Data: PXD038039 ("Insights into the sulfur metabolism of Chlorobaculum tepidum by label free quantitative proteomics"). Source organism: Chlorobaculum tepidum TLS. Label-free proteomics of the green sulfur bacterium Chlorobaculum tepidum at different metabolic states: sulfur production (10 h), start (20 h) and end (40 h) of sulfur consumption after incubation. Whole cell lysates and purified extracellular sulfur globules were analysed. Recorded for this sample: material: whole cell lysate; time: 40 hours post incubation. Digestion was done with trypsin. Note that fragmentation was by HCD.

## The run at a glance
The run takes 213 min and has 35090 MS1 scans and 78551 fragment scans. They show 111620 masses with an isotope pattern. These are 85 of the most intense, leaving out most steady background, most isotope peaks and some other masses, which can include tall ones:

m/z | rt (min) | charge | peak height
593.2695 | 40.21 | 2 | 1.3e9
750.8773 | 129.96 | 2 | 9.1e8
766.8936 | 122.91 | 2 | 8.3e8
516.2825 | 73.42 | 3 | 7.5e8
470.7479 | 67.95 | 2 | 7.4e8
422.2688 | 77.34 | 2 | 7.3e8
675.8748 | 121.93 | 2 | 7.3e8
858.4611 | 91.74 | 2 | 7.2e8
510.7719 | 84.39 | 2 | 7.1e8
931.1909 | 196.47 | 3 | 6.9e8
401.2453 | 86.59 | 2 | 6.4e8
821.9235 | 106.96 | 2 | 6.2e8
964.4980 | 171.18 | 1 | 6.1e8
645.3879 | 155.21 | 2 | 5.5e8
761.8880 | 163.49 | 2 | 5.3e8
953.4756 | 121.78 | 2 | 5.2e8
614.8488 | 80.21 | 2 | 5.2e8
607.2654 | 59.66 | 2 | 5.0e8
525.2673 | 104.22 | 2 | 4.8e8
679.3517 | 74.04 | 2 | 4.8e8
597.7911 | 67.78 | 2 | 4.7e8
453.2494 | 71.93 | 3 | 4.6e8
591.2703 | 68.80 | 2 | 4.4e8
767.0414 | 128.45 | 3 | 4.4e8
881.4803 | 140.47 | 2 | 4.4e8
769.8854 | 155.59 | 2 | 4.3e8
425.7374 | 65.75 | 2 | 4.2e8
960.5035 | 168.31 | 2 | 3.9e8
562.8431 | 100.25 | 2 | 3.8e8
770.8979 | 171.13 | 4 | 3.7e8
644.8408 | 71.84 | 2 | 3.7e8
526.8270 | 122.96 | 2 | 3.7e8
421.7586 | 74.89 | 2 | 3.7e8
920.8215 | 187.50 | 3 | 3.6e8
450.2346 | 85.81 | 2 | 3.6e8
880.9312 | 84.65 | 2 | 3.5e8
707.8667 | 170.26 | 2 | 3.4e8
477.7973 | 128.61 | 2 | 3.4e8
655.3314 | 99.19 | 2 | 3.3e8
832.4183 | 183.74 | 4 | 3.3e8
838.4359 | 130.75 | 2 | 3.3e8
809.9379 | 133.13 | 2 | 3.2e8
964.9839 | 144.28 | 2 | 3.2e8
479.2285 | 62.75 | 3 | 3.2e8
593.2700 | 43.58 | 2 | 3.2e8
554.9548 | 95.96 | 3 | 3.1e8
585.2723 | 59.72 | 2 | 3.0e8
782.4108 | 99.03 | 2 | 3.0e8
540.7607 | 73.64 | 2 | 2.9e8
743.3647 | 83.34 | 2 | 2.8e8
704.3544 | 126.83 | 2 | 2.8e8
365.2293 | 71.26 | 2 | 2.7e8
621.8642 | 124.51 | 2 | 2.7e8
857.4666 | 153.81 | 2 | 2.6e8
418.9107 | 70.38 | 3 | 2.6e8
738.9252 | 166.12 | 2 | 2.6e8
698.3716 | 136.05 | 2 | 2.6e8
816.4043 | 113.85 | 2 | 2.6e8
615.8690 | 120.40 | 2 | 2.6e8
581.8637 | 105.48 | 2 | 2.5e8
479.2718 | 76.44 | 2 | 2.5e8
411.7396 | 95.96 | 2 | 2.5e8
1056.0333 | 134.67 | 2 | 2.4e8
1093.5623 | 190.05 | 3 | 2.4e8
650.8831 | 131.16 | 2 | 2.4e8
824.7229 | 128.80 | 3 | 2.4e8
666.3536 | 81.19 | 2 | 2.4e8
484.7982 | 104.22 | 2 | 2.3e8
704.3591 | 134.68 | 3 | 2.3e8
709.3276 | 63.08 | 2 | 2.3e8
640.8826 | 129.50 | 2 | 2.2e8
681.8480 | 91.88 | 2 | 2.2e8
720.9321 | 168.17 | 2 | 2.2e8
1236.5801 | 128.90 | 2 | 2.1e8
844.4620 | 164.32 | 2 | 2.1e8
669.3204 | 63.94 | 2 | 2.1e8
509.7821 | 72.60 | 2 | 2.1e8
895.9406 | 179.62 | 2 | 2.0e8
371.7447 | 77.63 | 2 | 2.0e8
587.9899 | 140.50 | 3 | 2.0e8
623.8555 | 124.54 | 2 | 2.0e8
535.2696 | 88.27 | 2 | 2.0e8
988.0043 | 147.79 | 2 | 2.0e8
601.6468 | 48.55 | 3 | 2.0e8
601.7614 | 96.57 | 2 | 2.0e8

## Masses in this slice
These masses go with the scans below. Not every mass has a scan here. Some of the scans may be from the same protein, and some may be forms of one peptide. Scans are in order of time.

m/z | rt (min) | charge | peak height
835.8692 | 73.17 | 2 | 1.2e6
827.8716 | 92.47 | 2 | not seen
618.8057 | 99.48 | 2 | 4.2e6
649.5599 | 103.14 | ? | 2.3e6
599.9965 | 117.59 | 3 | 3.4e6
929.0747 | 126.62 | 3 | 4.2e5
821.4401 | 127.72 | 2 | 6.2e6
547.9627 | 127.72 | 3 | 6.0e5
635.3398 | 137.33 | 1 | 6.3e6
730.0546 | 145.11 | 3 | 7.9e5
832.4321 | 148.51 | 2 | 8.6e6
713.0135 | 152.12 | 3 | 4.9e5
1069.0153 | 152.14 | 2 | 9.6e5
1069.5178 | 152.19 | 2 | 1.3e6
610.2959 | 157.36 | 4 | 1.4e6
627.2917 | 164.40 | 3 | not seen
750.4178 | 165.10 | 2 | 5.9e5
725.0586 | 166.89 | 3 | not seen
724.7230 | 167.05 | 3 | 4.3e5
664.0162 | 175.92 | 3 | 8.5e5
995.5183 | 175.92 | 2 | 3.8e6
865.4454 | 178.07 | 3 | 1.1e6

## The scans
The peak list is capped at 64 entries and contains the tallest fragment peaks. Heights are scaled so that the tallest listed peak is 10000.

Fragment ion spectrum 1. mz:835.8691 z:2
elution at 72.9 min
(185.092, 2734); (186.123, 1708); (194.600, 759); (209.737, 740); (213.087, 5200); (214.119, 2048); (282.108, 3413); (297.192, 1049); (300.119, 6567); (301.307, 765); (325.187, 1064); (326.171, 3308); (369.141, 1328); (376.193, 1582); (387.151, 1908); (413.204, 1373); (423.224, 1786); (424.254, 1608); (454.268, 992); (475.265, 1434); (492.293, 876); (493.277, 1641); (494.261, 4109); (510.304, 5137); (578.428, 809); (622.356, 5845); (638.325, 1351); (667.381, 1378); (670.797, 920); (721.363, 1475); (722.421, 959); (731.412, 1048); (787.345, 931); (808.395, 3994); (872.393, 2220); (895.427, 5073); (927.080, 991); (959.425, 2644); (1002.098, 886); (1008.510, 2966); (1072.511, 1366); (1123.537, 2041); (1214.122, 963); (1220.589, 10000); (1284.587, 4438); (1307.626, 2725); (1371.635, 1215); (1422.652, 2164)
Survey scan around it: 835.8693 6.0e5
First choice: SPDSPDLSSM[Oxidation]YVNSR
Match confidence: firm
Protein: Glutamyl-tRNA(Gln) amidotransferase subunit A (gatA, Q8KFQ4)
Fragment ions: 185.09 b2; 282.11 b3-H2O; 300.12 b3; 326.17 internal PDL; 369.14 b4-H2O; 376.19 y3; 387.15 b4; 413.20 internal SPDL; 475.27 y4; 638.33 y5; 721.36 y6-CH4SO; 808.40 y7-CH4SO; 872.39 y7; 895.43 y8-CH4SO; 959.43 y8; 1008.51 y9-CH4SO; 1072.51 y9; 1123.54 y10-CH4SO; 1220.59 y11-CH4SO; 1284.59 y11; 1307.63 y12-CH4SO; 1422.65 y13-CH4SO

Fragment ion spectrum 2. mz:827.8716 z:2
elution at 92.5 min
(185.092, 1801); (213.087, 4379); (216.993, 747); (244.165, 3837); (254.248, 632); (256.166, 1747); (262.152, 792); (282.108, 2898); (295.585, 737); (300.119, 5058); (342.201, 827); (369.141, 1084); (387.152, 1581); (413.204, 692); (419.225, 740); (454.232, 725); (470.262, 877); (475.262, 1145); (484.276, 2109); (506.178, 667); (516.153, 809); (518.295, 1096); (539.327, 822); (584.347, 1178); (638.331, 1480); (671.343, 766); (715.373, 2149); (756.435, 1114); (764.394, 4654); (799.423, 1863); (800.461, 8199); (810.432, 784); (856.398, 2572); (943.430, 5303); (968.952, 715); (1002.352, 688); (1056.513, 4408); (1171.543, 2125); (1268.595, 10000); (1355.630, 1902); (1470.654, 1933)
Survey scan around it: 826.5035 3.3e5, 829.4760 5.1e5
Compared with scan 1, this peptide measures about 16.00 Da lighter. Recurring here: that scan's b2, b3, b4, y4 and y5. Moved by the same mass: that scan's y7 to 856.40, y8 to 943.43, y9 to 1056.51, y11 to 1268.60.
First choice: SPDSPDLSSMYVNSR
Match confidence: firm
Protein: Glutamyl-tRNA(Gln) amidotransferase subunit A (gatA, Q8KFQ4)
Fragment ions: 185.09 b2; 213.09 internal PD; 262.15 y2; 282.11 b3-H2O; 300.12 b3; 369.14 b4-H2O; 387.15 b4; 413.20 internal SPDL; 475.26 y4; 638.33 y5; 856.40 y7; 943.43 y8; 1056.51 y9; 1171.54 y10; 1268.60 y11; 1355.63 y12; 1470.65 y13

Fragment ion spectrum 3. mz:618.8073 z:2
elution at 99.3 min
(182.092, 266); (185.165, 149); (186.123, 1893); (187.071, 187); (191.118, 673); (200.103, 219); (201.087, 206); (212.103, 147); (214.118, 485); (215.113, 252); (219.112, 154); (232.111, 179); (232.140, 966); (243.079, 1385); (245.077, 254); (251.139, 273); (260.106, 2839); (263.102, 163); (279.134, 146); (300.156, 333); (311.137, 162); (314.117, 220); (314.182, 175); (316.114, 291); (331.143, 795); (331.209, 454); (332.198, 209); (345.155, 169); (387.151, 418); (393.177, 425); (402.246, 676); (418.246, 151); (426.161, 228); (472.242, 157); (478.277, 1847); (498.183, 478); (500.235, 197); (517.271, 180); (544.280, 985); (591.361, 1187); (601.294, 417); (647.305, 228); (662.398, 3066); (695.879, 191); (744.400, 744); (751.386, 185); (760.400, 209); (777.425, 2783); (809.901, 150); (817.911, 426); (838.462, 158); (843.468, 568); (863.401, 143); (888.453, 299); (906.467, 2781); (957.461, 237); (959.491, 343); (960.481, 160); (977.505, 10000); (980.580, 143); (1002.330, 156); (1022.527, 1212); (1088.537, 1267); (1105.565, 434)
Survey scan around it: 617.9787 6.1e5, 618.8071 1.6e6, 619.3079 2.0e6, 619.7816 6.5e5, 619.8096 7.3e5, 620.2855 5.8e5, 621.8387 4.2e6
First choice: MQAEDAIFVGR
Match confidence: firm
Protein: Glutamyl-tRNA(Gln) amidotransferase subunit A (gatA, Q8KFQ4)
Fragment ions: 187.07 internal DA; 200.10 internal QA; 201.09 internal AE; 215.11 y2-NH3; 232.11 a2; 232.14 y2; 243.08 b2-NH3; 245.08 internal ED; 260.11 b2; 300.16 internal DAI; 314.12 b3-NH3; 314.18 y3-NH3; 316.11 internal AED; 331.14 b3; 331.21 y3; 332.20 internal AIF; 387.15 internal AEDA; 478.28 y4; 544.28 y10-H2O(2+); 591.36 y5; 662.40 y6; 760.40 y7-NH3; 777.43 y7; 888.45 y8-H2O; 906.47 y8; 959.49 y9-H2O; 960.48 y9-NH3; 977.51 y9; 1088.54 y10-NH3; 1105.57 y10

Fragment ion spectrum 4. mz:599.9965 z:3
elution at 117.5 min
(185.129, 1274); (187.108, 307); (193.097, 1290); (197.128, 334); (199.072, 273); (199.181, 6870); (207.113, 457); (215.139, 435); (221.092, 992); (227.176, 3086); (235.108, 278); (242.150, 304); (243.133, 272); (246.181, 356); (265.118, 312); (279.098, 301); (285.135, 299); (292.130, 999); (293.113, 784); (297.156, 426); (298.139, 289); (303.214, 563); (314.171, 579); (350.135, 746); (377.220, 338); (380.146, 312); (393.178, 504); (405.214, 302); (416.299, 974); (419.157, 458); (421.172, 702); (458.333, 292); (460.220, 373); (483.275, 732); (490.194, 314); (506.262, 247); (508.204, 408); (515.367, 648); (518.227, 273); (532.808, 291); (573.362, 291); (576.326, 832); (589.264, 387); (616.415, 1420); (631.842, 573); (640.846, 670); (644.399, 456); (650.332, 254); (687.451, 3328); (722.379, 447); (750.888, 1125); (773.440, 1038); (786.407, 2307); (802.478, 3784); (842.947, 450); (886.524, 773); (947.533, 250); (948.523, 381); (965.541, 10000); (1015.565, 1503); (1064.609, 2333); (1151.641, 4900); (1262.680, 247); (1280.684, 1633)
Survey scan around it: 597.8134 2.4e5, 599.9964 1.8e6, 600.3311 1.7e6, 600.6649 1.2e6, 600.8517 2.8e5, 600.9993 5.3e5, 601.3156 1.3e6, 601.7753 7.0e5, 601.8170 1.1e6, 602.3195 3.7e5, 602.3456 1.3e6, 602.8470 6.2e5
First choice: ILAGYESVYDATVIKR
Match confidence: firm
Protein: Glutamyl-tRNA(Gln) amidotransferase subunit A (gatA, Q8KFQ4)
Fragment ions: 185.13 internal LA; 187.11 internal SV; 193.10 internal GY-CO; 199.18 a2; 221.09 internal GY; 227.18 b2; 242.15 internal LAG; 265.12 internal YE-CO; 279.10 internal YD; 292.13 internal AGY; 293.11 internal YE; 303.21 y2; 350.14 internal GYE; 380.15 internal YES; 405.21 internal LAGY; 416.30 y3; 421.17 internal AGYE; 483.28 y8(2+); 515.37 y4; 532.81 y9(2+); 576.33 y10(2+); 616.42 y5; 631.84 y11-H2O(2+); 640.85 y11(2+); 687.45 y6; 722.38 y12(2+); 750.89 y13(2+); 786.41 y14(2+); 802.48 y7; 842.95 y15(2+); 947.53 y8-H2O; 948.52 y8-NH3; 965.54 y8; 1064.61 y9; 1151.64 y10; 1262.68 y11-H2O; 1280.68 y11

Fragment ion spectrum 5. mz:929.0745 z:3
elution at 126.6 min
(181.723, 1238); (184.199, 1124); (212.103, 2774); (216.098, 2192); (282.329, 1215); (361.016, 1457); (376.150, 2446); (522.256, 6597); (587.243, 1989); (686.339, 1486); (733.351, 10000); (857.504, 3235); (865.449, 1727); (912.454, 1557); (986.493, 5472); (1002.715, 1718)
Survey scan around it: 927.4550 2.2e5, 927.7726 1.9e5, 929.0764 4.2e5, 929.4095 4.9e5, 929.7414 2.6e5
First choice: TNMDEFAMGSSNENSAIGPVPNPYDK
Match confidence: tentative
Protein: Glutamyl-tRNA(Gln) amidotransferase subunit A (gatA, Q8KFQ4), if the peptide is right
Fragment ions: 212.10 internal PN; 216.10 b2; 376.15 internal PYD; 522.26 y4; 587.24 internal PNPYD; 733.35 y6; 986.49 y9

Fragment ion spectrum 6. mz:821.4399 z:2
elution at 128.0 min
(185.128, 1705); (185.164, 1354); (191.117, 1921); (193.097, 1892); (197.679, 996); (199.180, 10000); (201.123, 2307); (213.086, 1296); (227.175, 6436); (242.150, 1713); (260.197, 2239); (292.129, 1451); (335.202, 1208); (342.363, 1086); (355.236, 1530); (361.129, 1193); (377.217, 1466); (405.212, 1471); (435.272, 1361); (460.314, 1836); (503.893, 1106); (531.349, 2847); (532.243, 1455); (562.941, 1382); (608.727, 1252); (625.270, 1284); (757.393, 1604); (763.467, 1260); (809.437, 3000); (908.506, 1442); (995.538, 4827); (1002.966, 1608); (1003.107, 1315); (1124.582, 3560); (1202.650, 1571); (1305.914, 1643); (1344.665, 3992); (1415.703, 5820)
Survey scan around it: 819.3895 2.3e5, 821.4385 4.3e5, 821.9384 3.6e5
Compared with scan 4, the neutral mass is about 156.10 Da lighter. Recurring here: scan 4's b2. Moved by the same mass: scan 4's y3 to 260.20 (y2 here), y5 to 460.31 (y4 here), y6 to 531.35 (y5 here), y8 to 809.44 (y7 here), y9 to 908.51 (y8 here).
First choice: ILAGYESVYDATVIK
Match confidence: firm
Protein: Glutamyl-tRNA(Gln) amidotransferase subunit A (gatA, Q8KFQ4)
Fragment ions: 185.13 internal LA; 199.18 a2; 201.12 internal TV; 227.18 b2; 242.15 internal LAG; 260.20 y2; 292.13 internal AGY; 355.24 b4; 405.21 internal LAGY; 460.31 y4; 531.35 y5; 809.44 y7; 908.51 y8; 995.54 y9; 1124.58 y10; 1344.67 y12; 1415.70 y13

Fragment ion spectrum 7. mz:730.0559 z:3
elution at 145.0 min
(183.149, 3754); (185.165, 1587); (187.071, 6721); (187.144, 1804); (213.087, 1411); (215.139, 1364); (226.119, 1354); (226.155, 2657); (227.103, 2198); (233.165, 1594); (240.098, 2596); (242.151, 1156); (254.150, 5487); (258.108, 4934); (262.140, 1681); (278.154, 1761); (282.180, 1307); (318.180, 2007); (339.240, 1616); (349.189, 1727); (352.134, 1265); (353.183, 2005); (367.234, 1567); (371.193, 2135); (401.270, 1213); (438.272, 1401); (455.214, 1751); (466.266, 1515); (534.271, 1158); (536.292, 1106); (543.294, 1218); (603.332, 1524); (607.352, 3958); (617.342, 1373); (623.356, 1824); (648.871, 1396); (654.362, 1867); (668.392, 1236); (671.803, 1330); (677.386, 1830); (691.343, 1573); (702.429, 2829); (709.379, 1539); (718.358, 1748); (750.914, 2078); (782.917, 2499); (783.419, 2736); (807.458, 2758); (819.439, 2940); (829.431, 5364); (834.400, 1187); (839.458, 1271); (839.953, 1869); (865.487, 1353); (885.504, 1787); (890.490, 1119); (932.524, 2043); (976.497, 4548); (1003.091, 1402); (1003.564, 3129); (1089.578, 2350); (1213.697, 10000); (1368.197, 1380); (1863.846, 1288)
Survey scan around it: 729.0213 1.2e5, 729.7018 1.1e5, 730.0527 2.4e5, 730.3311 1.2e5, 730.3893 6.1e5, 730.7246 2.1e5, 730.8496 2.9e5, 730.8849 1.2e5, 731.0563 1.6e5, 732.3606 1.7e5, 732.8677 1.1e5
First choice: GEAPGVLFGM[Oxidation]PIAIKDNIAMK
Match confidence: firm
Protein: Glutamyl-tRNA(Gln) amidotransferase subunit A (gatA, Q8KFQ4)
Fragment ions: 187.07 b2; 226.12 internal APG; 240.10 b3-H2O; 254.15 internal PGV; 258.11 b3; 278.15 y2; 282.18 internal PIA; 318.18 internal LFG; 349.19 y3; 352.13 internal FGM[Oxidation]; 367.23 internal PGVL; 607.35 y11(2+); 677.39 y13-CH4SO(2+); 691.34 y6; 709.38 y13(2+); 750.91 y14-CH4SO(2+); 782.92 y14(2+); 783.42 y14(2+) M+1; 807.46 y15-CH4SO(2+); 819.44 y7; 839.46 y15(2+); 839.95 y15(2+) M+1; 932.52 y8; 1003.56 y9; 1213.70 y11
Probable co-eluting peptide: EQIIFPEIDIDK [z=2] - 262.14 y2; 371.19 b3; 603.33 y5; 829.43 y7; 976.50 y8; 1089.58 y9

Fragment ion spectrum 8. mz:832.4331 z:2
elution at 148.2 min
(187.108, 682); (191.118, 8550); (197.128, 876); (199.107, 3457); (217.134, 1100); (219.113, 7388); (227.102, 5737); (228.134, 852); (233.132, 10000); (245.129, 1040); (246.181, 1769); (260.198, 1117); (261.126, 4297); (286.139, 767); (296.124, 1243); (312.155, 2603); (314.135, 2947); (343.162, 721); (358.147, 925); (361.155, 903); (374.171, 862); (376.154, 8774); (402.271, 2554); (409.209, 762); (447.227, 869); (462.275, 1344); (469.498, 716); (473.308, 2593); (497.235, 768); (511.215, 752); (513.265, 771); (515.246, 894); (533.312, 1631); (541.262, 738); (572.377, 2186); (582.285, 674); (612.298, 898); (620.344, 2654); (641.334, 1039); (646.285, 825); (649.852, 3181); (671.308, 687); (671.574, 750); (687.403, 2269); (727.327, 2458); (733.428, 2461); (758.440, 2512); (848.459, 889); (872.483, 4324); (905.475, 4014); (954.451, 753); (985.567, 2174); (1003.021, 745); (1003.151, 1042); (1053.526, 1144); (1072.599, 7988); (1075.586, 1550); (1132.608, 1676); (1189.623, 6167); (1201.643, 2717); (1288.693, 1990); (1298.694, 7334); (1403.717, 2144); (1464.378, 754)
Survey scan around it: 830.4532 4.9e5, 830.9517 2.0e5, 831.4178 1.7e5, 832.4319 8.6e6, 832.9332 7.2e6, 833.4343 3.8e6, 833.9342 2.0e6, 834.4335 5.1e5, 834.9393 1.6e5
First choice: AFFPESLNADVAGVVK
Match confidence: good
Protein: Glutamyl-tRNA(Gln) amidotransferase subunit A (gatA, Q8KFQ4)
Fragment ions: 191.12 a2; 219.11 b2; 228.13 internal VAG; 246.18 y2; 286.14 internal ADV; 296.12 internal PES-H2O; 314.14 internal PES; 343.16 internal DVAG; 374.17 internal FPE; 402.27 y4; 473.31 y5; 541.26 internal PESLN; 572.38 y6; 612.30 internal PESLNA; 641.33 y13-NH3(2+); 649.85 y13(2+); 687.40 y7; 758.44 y8; 872.48 y9; 985.57 y10; 1072.60 y11; 1201.64 y12; 1298.69 y13

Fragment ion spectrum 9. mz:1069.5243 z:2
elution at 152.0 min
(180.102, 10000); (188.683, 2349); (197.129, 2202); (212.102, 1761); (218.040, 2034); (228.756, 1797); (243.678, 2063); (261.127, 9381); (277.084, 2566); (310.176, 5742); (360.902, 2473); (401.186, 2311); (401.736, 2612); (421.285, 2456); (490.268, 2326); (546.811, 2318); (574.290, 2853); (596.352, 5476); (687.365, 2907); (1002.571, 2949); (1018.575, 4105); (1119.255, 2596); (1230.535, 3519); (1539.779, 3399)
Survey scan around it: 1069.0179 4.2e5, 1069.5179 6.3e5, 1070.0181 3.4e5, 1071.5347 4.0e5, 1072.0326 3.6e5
First choice: IM[Oxidation]LGTYVLSAGYYDTYYK picked at isotope +1
Match confidence: tentative
Protein: Glutamyl-tRNA(Gln) amidotransferase subunit A (gatA, Q8KFQ4), if the peptide is right
Fragment ions: 197.13 b2-CH4SO; 261.13 b2; 310.18 y2; 574.29 y4; 1230.54 y10

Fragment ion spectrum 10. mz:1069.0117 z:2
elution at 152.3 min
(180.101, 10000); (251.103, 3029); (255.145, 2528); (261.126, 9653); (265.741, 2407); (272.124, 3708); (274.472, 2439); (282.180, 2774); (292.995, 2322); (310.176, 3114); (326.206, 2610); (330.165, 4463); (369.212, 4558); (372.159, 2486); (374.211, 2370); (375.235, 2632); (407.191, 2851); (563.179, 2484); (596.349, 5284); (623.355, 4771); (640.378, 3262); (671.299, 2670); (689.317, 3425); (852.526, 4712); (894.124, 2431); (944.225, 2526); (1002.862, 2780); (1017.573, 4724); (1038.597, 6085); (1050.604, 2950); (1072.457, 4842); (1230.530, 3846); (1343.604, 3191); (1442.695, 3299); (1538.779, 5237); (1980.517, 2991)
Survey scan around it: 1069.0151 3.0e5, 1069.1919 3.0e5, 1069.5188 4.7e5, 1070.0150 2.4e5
First choice: IM[Oxidation]LGTYVLSAGYYDTYYK
Match confidence: good
Protein: Glutamyl-tRNA(Gln) amidotransferase subunit A (gatA, Q8KFQ4)
Fragment ions: 261.13 b2; 310.18 y2; 374.21 b3; 671.30 y5-H2O; 689.32 y5; 1072.46 y8; 1230.53 y10; 1343.60 y11; 1442.70 y12

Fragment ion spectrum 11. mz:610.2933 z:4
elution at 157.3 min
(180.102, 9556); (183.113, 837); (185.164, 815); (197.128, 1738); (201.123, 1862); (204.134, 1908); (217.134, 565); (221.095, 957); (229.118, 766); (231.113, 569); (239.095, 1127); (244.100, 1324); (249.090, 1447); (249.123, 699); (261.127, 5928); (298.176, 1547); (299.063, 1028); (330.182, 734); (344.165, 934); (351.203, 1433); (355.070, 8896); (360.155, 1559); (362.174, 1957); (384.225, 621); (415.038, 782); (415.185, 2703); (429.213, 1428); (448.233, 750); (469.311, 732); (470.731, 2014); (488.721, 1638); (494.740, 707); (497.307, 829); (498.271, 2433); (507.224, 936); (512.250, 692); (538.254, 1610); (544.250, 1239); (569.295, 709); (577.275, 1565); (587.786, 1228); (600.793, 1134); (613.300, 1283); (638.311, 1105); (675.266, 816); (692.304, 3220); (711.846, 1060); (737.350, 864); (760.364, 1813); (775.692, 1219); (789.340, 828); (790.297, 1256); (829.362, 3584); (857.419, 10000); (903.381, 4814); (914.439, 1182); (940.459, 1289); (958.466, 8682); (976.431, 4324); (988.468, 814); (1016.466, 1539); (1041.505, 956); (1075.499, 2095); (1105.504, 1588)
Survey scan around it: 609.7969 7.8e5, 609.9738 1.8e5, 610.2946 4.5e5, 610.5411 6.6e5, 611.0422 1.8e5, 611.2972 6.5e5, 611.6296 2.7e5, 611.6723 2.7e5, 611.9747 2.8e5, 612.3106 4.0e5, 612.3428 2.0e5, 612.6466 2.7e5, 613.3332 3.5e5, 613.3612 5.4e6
First choice: IDSSRDDNIFTVVFHDEAMAR
Match confidence: firm
Protein: Glutamyl-tRNA(Gln) amidotransferase subunit A (gatA, Q8KFQ4)
Fragment ions: 201.12 a2; 229.12 b2; 415.19 y7(2+); 448.23 y4; 488.72 y8(2+); 538.25 y9(2+); 577.28 y5; 587.79 y10(2+); 638.31 y11(2+); 692.30 y6; 711.85 y12(2+); 737.35 y19(3+); 775.69 y20(3+); 789.34 b7; 829.36 y7; 903.38 b8; 976.43 y8; 988.47 a9; 1016.47 b9; 1075.50 y9
Probable co-eluting peptide: IM[Oxidation]TPFDFFGK [z=2] - 204.13 y2; 261.13 b2; 351.20 y3; 362.17 b3; 498.27 y4; 613.30 y5; 760.36 y6; 857.42 y7; 958.47 y8; 1105.50 y9

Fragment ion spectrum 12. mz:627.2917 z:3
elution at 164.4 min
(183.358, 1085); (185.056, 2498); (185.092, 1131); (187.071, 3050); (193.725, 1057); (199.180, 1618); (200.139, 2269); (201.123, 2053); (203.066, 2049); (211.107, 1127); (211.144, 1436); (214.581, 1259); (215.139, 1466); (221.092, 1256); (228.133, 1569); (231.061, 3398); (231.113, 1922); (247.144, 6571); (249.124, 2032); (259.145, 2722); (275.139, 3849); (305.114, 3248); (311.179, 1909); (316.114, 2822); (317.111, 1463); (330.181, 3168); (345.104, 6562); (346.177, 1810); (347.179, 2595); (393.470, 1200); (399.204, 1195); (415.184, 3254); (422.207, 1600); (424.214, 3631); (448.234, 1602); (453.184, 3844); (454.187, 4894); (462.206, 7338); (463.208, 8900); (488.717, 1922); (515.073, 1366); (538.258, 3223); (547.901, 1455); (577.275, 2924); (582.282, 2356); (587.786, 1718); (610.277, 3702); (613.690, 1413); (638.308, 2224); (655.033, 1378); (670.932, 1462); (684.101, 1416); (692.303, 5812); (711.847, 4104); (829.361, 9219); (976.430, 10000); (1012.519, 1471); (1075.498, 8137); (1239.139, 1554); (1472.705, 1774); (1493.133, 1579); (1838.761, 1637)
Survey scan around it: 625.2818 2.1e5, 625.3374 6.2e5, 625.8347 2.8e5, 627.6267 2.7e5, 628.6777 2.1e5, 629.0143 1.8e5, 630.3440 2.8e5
Relative to scan 11, the neutral mass is about 558.29 Da lighter. The peaks in common include that scan's y7(2+), y8, y8(2+), y9, y9(2+), y10(2+), y11(2+) and y12(2+).
First choice: DDNIFTVVFHDEAMAR
Match confidence: firm
Protein: Glutamyl-tRNA(Gln) amidotransferase subunit A (gatA, Q8KFQ4)
Fragment ions: 203.07 a2; 231.06 b2; 316.11 internal DEA; 317.11 a3; 345.10 b3; 415.18 y7(2+); 448.23 y4; 488.72 y8(2+); 538.26 y9(2+); 577.28 y5; 587.79 y10(2+); 638.31 y11(2+); 692.30 y6; 711.85 y12(2+); 829.36 y7; 976.43 y8; 1075.50 y9

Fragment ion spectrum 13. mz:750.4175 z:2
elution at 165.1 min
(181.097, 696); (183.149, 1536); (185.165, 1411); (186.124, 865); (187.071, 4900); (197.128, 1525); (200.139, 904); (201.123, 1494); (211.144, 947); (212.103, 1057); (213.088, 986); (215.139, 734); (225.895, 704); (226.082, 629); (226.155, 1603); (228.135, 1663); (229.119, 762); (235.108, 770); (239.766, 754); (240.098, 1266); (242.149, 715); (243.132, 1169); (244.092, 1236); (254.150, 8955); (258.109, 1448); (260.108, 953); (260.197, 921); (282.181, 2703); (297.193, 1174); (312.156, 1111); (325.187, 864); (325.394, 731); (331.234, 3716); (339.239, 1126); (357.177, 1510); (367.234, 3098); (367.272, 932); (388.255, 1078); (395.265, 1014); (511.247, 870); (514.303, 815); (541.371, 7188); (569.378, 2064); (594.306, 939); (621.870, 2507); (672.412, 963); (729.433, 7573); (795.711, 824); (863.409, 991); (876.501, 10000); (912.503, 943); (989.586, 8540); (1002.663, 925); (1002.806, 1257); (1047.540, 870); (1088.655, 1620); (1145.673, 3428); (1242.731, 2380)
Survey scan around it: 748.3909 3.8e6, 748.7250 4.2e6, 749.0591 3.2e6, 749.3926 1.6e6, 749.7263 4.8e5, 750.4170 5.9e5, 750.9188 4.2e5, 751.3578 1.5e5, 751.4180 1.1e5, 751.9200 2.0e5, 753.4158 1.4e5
First choice: GEAPGVLFGMPIAIK
Match confidence: firm
Protein: Glutamyl-tRNA(Gln) amidotransferase subunit A (gatA, Q8KFQ4)
Fragment ions: 183.15 internal PI-CO; 187.07 b2; 211.14 internal PI; 240.10 b3-H2O; 254.15 internal PGV; 258.11 b3; 260.20 y2; 282.18 internal PIA; 325.19 internal APGV; 331.23 y3; 367.23 internal PGVL; 395.27 internal PIAI; 511.25 b6; 514.30 internal PGVLF; 541.37 y5; 621.87 y12(2+); 672.41 y6; 729.43 y7; 876.50 y8; 989.59 y9; 1088.66 y10; 1145.67 y11; 1242.73 y12

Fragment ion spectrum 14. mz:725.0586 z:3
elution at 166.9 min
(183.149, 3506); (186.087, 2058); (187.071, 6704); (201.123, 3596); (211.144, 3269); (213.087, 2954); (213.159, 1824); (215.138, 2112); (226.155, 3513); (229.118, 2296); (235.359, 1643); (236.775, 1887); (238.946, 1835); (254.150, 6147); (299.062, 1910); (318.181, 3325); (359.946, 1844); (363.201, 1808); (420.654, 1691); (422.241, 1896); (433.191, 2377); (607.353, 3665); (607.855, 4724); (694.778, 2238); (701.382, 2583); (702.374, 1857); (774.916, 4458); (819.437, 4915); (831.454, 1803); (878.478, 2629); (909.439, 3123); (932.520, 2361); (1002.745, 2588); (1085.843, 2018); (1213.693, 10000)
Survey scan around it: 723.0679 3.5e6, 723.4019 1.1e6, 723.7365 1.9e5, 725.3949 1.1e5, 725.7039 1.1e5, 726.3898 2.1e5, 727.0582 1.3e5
First choice: GEAPGVLFGMPIAIKDNIAMK picked at isotope +1
Match confidence: good
Protein: Glutamyl-tRNA(Gln) amidotransferase subunit A (gatA, Q8KFQ4)
Fragment ions: 187.07 b2; 254.15 internal PGV; 318.18 internal LFG; 433.19 internal FGMP; 607.35 y11(2+); 607.86 y11(2+) M+1; 701.38 y13(2+); 774.92 y14(2+); 819.44 y7; 831.45 y15(2+); 932.52 y8; 1213.69 y11

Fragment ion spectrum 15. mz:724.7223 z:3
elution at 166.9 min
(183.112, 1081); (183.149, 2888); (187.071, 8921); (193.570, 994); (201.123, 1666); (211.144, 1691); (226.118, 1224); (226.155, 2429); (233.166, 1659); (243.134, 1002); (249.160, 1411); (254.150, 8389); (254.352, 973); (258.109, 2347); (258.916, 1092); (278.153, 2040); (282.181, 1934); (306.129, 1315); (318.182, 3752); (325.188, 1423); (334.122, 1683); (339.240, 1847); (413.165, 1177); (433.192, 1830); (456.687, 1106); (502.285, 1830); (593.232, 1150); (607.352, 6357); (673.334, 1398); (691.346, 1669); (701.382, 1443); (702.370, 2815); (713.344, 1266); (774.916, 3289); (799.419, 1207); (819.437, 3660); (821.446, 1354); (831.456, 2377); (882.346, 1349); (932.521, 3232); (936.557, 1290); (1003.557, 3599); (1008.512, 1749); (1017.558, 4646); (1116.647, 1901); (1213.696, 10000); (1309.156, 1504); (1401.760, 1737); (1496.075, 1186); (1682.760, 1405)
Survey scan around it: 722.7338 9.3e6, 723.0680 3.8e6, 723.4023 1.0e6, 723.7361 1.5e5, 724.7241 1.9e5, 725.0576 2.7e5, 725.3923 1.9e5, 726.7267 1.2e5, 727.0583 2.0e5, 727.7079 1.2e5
Compared with scan 7, this peptide measures about 16.00 Da lighter. Shared peaks include that scan's b3, y2, y6, y7, y8, y9, y11 and y11(2+). Moved by the same mass, divided by the ion's charge: scan 7's y13(2+) to 701.38, y14(2+) to 774.92, y15(2+) to 831.46.
First choice: GEAPGVLFGMPIAIKDNIAMK
Match confidence: firm
Protein: Glutamyl-tRNA(Gln) amidotransferase subunit A (gatA, Q8KFQ4)
Fragment ions: 183.15 internal PI-CO; 187.07 b2; 211.14 internal PI; 226.12 internal APG; 254.15 internal PGV; 258.11 b3; 278.15 y2; 282.18 internal PIA; 318.18 internal LFG; 325.19 internal APGV; 433.19 internal FGMP; 502.29 y9(2+); 607.35 y11(2+); 673.33 y6-H2O; 691.35 y6; 701.38 y13(2+); 774.92 y14(2+); 819.44 y7; 831.46 y15(2+); 932.52 y8; 1003.56 y9; 1116.65 y10; 1213.70 y11; 1401.76 y13

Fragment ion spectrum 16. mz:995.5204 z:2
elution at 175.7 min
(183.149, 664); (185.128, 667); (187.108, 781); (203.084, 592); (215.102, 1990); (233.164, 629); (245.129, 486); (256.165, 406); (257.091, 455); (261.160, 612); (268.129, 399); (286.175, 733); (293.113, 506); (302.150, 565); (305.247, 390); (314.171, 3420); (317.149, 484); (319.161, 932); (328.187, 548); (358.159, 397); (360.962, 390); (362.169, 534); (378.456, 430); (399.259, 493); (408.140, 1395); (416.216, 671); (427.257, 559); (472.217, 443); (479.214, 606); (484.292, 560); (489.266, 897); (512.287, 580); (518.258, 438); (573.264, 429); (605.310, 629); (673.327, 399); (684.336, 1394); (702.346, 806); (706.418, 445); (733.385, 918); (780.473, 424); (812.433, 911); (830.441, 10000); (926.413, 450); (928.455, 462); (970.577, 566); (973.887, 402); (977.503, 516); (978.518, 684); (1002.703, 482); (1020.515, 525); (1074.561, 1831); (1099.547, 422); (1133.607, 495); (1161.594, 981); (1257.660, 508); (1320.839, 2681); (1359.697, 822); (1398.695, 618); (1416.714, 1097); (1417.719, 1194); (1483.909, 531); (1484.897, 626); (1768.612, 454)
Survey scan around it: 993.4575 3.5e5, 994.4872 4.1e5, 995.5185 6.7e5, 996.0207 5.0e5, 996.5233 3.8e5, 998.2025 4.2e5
First choice: VDVIFGPTSPFPPFGIGDK
Match confidence: firm
Protein: Glutamyl-tRNA(Gln) amidotransferase subunit A (gatA, Q8KFQ4)
Fragment ions: 187.11 a2; 215.10 b2; 233.16 internal IF-CO; 245.13 internal PF; 261.16 internal IF; 286.18 a3; 302.15 internal FGP; 314.17 b3; 319.16 y3; 328.19 internal DVI; 399.26 a4; 427.26 b4; 489.27 y5; 512.29 internal PPFGI; 733.39 y7; 812.43 y8-H2O; 830.44 y8; 977.50 y9; 1074.56 y10; 1161.59 y11; 1257.66 b12; 1359.70 y13; 1398.70 y14-H2O; 1416.71 y14; 1417.72 y14 M+1

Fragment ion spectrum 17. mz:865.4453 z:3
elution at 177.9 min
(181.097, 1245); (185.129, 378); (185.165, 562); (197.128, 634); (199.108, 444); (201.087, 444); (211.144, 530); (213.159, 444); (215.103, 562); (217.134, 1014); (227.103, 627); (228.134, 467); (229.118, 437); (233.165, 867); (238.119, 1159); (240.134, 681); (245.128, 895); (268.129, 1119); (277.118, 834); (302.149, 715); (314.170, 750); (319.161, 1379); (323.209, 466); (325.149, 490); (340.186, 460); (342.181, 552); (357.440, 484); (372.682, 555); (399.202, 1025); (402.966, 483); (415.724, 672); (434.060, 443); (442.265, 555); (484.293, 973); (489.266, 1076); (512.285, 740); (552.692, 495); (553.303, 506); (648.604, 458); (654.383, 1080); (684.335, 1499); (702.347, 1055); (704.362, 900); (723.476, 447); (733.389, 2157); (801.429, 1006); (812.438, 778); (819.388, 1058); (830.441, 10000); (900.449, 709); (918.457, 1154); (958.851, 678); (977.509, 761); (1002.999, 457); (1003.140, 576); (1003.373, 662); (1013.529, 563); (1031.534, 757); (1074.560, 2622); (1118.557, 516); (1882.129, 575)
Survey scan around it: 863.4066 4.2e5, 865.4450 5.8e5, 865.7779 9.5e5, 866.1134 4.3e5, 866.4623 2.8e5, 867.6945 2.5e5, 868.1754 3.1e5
Relative to scan 16, this peptide measures about 604.29 Da heavier. The peaks in common include that scan's y3, y5, y7, y8, y9 and y10. Shifted by that mass: scan 16's b2 to 819.39 (b7 here), b3 to 918.46 (b8 here), b4 to 1031.53 (b9 here).
First choice: EAFEKVDVIFGPTSPFPPFGIGDK
Match confidence: good
Protein: Glutamyl-tRNA(Gln) amidotransferase subunit A (gatA, Q8KFQ4)
Fragment ions: 181.10 internal PT-H2O; 185.17 internal VI-CO; 199.11 internal PT; 201.09 b2; 213.16 internal VI; 215.10 internal VD; 217.13 internal PF-CO; 228.13 internal GIG; 245.13 internal PF; 277.12 internal FE; 302.15 internal FGP; 314.17 internal VDV; 319.16 y3; 342.18 internal PFP; 399.20 internal PPFG; 415.72 y8(2+); 442.27 internal KVDV; 489.27 y5; 512.29 internal PPFGI; 704.36 b6; 733.39 y7; 812.44 y8-H2O; 819.39 b7; 830.44 y8; 900.45 b8-H2O; 918.46 b8; 977.51 y9; 1013.53 b9-H2O; 1031.53 b9; 1074.56 y10

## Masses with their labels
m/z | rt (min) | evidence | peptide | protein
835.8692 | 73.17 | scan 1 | SPDSPDLSSM[Oxidation]YVNSR | gatA
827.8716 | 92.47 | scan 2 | SPDSPDLSSMYVNSR | gatA
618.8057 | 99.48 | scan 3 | MQAEDAIFVGR | gatA
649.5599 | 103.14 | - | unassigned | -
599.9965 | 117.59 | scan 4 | ILAGYESVYDATVIKR | gatA
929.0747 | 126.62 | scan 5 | TNMDEFAMGSSNENSAIGPVPNPYDK (uncertain) | gatA, if the peptide is right
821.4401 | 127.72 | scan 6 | ILAGYESVYDATVIK | gatA
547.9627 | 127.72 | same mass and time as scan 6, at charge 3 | ILAGYESVYDATVIK | gatA
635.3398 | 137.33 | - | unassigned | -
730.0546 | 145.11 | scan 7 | GEAPGVLFGM[Oxidation]PIAIKDNIAMK | gatA
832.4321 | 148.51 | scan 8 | AFFPESLNADVAGVVK | gatA
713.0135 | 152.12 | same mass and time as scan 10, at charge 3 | IM[Oxidation]LGTYVLSAGYYDTYYK | gatA
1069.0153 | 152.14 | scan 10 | IM[Oxidation]LGTYVLSAGYYDTYYK | gatA
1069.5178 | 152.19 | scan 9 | IM[Oxidation]LGTYVLSAGYYDTYYK picked at isotope +1 (uncertain) | gatA, if the peptide is right
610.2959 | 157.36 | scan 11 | IDSSRDDNIFTVVFHDEAMAR | gatA
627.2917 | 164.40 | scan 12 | DDNIFTVVFHDEAMAR | gatA
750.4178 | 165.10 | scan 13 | GEAPGVLFGMPIAIK | gatA
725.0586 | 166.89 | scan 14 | GEAPGVLFGMPIAIKDNIAMK picked at isotope +1 | gatA
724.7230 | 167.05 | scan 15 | GEAPGVLFGMPIAIKDNIAMK | gatA
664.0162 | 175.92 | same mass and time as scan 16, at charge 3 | VDVIFGPTSPFPPFGIGDK | gatA
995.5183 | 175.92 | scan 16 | VDVIFGPTSPFPPFGIGDK | gatA
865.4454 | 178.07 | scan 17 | EAFEKVDVIFGPTSPFPPFGIGDK | gatA

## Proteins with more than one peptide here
- Scans 1, 2, 3, 4, 6, 7, 8, 10, 11, 12, 13, 14, 15, 16 and 17: 12 peptides of Glutamyl-tRNA(Gln) amidotransferase subunit A (gatA, Q8KFQ4). These scans cover residues 31-51, 62-82, 92-118, 264-279, 331-345, 357-374 and 389-412 of its 481 residues. Scans 5 and 9 may belong here too.